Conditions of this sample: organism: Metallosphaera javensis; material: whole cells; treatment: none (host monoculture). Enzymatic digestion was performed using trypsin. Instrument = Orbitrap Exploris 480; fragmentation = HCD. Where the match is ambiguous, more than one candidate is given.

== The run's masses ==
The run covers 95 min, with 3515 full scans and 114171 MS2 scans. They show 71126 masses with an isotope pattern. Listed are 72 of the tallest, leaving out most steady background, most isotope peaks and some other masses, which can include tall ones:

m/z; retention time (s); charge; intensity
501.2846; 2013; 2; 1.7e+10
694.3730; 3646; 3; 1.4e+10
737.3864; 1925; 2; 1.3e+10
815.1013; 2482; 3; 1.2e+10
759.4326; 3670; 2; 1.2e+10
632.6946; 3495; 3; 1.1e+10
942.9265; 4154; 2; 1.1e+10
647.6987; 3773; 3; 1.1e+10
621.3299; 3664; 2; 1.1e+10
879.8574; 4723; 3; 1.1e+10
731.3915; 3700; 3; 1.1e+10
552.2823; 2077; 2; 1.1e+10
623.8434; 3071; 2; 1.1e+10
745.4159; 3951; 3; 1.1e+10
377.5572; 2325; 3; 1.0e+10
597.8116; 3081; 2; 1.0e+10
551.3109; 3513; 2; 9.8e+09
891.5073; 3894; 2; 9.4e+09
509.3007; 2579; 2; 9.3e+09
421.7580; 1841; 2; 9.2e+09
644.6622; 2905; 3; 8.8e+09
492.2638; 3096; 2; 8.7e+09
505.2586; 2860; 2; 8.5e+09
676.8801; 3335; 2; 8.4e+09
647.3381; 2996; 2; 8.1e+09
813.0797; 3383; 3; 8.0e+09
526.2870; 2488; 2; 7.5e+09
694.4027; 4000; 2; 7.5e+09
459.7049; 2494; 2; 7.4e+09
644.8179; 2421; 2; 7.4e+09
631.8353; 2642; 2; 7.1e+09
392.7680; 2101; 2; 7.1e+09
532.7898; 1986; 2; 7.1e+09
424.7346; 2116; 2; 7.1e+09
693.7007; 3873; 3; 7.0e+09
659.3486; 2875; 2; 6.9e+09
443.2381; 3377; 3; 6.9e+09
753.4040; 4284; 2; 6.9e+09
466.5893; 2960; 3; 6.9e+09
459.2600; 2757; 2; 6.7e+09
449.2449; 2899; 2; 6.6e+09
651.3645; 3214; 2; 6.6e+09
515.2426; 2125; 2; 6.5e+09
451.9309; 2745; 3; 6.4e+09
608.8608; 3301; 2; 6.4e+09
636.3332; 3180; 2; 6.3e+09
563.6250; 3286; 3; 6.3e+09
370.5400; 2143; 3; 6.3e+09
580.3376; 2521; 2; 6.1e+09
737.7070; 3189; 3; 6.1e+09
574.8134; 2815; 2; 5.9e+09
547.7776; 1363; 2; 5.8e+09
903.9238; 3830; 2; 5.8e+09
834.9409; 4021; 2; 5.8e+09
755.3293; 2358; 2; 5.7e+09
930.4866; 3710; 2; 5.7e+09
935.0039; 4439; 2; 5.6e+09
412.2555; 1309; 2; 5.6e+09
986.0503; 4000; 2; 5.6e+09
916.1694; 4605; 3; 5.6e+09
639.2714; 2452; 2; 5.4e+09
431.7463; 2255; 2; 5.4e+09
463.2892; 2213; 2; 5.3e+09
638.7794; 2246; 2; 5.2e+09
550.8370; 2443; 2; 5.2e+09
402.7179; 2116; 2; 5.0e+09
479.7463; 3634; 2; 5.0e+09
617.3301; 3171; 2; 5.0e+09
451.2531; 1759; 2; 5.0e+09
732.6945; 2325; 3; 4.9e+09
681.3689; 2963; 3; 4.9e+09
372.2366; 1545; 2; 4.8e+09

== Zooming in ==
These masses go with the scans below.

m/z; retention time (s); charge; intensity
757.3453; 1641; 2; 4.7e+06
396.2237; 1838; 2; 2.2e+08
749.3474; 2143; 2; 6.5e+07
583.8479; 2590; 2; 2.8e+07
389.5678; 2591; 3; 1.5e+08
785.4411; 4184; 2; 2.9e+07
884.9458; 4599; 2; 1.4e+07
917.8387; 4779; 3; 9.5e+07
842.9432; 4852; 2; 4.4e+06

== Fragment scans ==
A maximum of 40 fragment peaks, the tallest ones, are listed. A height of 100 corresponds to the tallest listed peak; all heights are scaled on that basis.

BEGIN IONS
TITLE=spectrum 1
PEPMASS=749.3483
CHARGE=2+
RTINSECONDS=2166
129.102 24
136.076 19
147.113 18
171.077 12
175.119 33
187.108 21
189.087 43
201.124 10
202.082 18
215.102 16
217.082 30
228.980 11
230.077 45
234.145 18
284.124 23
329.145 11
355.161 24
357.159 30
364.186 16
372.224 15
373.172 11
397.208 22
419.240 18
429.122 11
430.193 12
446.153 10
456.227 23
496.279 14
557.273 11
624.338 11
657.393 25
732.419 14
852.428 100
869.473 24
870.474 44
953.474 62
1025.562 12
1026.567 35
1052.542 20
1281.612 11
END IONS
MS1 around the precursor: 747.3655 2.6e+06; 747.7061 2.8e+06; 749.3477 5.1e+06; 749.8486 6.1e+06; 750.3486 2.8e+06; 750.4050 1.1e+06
Annotation: 852.43 [y7]; 953.47 [y8]; 230.08 [internal-DN]; 189.09 [a2]; 357.16 [internal-PMQ]; 217.08 [b2]; 129.10 [y1-18]; 456.23 [internal-PMQV]; 397.21 [y3]; 1052.54 [y9]; 136.08 [imm. Y]; 234.15 [y2]; 202.08 [internal-DN-28]; 147.11 [y1]; 496.28 [y4]; 430.19 [internal-DNVT]; 329.15 [internal-DNV]; 1281.61 [y11]; 429.12 [b4-17]; 624.34 [y5]; 201.12 [internal-VT]; 446.15 [b4]
Top hit: SEDNVTPMQVYSK
Conf.: very high

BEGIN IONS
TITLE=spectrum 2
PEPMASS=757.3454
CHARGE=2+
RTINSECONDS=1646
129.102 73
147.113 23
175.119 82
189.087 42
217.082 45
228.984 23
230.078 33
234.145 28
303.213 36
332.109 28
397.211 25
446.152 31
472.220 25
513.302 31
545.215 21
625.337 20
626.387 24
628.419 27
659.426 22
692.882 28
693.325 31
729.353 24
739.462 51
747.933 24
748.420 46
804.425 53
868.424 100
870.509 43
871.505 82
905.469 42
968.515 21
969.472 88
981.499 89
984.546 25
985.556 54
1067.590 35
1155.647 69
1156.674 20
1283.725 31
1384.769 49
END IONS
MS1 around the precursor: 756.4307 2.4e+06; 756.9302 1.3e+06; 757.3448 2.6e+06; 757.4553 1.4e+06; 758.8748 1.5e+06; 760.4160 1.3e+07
Compared with scan 1, the neutral mass is about 15.99 Da heavier. Shared peaks include scan 1's b2, b4, y1, y2 and y3. Shifted by that mass: scan 1's y7 to 868.42, y8 to 969.47.
Annotation: 868.42 [y7]; 969.47 [y8]; 129.10 [y1-18]; 804.43 [y7-64]; 217.08 [b2]; 905.47 [y8-64]; 189.09 [a2]; 446.15 [b4]; 234.15 [y2]; 332.11 [b3]; 397.21 [y3]; 472.22 [internal-PM(+15.99)QV]; 147.11 [y1]; 545.22 [b5]
Top hit: SEDNVTPM(+15.99)QVYSK
Conf.: very high

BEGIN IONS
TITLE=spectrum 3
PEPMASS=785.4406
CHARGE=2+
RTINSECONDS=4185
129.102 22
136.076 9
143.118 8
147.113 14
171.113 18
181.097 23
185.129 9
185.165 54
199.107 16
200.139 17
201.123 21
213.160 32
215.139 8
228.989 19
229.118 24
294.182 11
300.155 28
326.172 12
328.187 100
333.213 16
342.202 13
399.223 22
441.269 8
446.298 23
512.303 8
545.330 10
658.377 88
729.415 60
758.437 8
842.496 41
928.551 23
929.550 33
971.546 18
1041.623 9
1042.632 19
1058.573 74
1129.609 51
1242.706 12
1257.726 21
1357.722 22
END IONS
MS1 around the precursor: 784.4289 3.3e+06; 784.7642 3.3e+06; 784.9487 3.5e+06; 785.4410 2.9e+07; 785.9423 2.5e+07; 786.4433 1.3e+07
Annotation: 328.19 [b3]; 658.38 [y6]; 1058.57 [y10]; 729.42 [y7]; 185.17 [a2]; 1129.61 [y11]; 842.50 [y8]; 213.16 [b2]; 300.16 [internal-DLA]; 229.12 [internal-LD]; 446.30 [y4]; 1357.72 [y13]; 129.10 [y1-18]; 201.12 [internal-LS]; 971.55 [y9]; 333.21 [y3]; 147.11 [y1]; 342.20 [internal-LDL]; 326.17 [internal-PDL]; 185.13 [internal-LA]; 512.30 [b5]; 441.27 [b4]
Top hit: VLDLASQ(+0.98)IAPDLSVK
Conf.: very high

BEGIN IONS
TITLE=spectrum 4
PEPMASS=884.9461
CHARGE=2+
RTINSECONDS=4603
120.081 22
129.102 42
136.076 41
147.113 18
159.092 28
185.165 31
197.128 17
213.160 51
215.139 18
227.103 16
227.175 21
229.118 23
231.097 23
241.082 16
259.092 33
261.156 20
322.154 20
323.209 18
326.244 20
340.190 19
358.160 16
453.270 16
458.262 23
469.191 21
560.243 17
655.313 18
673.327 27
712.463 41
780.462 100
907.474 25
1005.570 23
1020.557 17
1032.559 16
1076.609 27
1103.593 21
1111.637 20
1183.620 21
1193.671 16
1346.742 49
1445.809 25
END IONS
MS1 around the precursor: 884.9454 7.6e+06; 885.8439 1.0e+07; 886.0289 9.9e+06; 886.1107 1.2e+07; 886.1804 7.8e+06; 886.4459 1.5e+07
Annotation: 129.10 [y1-18]; 136.08 [imm. Y]; 259.09 [b2]; 907.47 [y8]; 231.10 [a2]; 469.19 [b4-18]; 261.16 [y2]; 147.11 [y1]; 241.08 [b2-18]
Top hit: EELDIYVMTMGLINK
Conf.: high

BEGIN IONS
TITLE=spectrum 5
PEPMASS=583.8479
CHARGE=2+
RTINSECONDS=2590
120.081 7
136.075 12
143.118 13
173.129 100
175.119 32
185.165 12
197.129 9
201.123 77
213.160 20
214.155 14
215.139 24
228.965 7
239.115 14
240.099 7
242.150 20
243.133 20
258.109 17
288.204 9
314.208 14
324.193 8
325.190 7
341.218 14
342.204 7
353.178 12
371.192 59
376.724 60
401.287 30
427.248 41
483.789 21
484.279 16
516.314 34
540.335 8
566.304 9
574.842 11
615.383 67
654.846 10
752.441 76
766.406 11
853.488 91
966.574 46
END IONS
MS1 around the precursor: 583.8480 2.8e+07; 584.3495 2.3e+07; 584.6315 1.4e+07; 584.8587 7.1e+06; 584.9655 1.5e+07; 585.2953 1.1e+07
Annotation: 173.13 [a2]; 853.49 [y7]; 201.12 [b2]; 752.44 [y6]; 615.38 [y5]; 376.72 [y6^2+]; 966.57 [y8]; 427.25 [y7^2+]; 516.31 [y4]; 175.12 [y1]; 401.29 [y3]; 215.14 [internal-LT]; 483.79 [y8^2+]; 239.12 [internal-TH]; 314.21 [b3]; 574.84 [prec-18^2+]; 766.41 [b7]; 288.20 [y2]; 197.13 [internal-LT-18]; 540.34 [y9^2+]; 342.20 [internal-DII]
Top hit: SLLTHVDIIR
Conf.: very high

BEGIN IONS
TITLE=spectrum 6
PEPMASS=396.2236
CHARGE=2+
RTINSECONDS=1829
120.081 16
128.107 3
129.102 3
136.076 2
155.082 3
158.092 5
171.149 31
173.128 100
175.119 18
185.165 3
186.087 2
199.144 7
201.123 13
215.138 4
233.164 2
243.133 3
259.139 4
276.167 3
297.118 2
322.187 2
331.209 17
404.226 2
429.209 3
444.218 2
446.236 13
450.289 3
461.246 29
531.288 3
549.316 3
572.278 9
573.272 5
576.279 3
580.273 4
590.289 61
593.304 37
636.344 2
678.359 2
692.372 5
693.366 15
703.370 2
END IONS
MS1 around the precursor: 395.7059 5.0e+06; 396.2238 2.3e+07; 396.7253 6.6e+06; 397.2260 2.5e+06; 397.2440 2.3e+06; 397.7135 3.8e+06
Annotation: 593.30 [y5]; 171.15 [a2]; 175.12 [y1]; 331.21 [y3]; 120.08 [imm. F]; 446.24 [y4]; 199.14 [b2]; 692.37 [y6]; 158.09 [y1-17]; 576.28 [y5-17]; 429.21 [y4-17]
Top hit: VVFDGVR
Conf.: high

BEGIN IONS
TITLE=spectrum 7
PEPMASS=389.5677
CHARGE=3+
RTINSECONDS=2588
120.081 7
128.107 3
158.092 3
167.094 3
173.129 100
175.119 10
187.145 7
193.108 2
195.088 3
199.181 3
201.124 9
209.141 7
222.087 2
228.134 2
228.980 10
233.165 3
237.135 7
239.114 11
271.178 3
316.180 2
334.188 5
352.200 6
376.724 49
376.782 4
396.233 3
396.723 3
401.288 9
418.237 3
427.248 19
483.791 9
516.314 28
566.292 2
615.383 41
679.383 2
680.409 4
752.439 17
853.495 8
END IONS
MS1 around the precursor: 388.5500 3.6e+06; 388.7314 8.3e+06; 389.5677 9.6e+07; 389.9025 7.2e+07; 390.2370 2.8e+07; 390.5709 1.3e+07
Same neutral mass as scan 5, at another charge and at about the same time. The peaks in common include scan 5's y3, y4, y5, y6, y6^2+, y7, y7^2+ and y8^2+.
Annotation: 173.13 [a2]; 376.72 [y6^2+]; 615.38 [y5]; 516.31 [y4]; 427.25 [y7^2+]; 752.44 [y6]; 239.11 [internal-TH]; 175.12 [y1]; 483.79 [y8^2+]; 201.12 [b2]; 401.29 [y3]; 853.50 [y7]; 209.14 [internal-HV-28]; 237.14 [internal-HV]; 352.20 [internal-LTH]; 334.19 [internal-LTH-18]; 158.09 [y1-17]; 271.18 [y2-17]
Top hit: SLLTHVDIIR
Conf.: very high

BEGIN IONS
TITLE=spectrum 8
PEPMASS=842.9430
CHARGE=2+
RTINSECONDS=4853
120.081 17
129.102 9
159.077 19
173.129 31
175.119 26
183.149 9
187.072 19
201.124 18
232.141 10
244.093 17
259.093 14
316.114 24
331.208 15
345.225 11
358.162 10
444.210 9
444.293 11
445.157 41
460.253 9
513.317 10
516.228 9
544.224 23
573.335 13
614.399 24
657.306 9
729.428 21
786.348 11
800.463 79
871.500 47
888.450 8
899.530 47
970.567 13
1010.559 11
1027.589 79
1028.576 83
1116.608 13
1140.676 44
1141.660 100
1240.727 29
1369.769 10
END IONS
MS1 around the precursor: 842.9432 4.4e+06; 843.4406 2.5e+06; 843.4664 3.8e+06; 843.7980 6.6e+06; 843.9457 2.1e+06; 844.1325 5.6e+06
Annotation: 1141.66 [y11]; 1028.58 [y10]; 800.46 [y8]; 899.53 [y9]; 445.16 [b4]; 1240.73 [y12]; 175.12 [y1]; 614.40 [y6]; 316.11 [b3]; 544.22 [b5]; 729.43 [y7]; 159.08 [a2]; 187.07 [b2]; 259.09 [internal-EE]; 786.35 [b7]; 345.23 [y3]; 1010.56 [y10-18]; 444.29 [y4]; 1369.77 [y13]; 358.16 [internal-EEV]; 232.14 [y2]; 657.31 [b6]; 516.23 [a5]
Top hit: DAEEVLEVADAVVLGR
Conf.: very high

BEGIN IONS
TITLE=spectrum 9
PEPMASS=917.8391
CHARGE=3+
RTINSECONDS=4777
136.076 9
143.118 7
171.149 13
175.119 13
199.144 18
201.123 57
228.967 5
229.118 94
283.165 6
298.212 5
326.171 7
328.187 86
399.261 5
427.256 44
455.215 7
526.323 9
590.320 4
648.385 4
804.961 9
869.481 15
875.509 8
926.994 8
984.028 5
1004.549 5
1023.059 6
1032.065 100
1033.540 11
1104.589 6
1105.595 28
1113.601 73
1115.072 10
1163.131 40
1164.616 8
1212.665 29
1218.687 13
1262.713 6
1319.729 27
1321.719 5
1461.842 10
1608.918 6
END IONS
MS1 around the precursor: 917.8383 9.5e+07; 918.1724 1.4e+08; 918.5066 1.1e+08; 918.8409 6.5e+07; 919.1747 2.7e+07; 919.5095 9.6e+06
Annotation: -
Top hit: no reliable match

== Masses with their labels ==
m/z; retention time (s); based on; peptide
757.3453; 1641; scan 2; SEDNVTPM(+15.99)QVYSK
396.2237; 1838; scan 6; VVFDGVR
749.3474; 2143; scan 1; SEDNVTPMQVYSK
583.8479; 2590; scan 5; SLLTHVDIIR
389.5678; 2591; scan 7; SLLTHVDIIR
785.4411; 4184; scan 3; VLDLASQ(+0.98)IAPDLSVK
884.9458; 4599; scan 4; EELDIYVMTMGLINK
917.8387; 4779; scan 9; unlabelled
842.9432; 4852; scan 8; DAEEVLEVADAVVLGR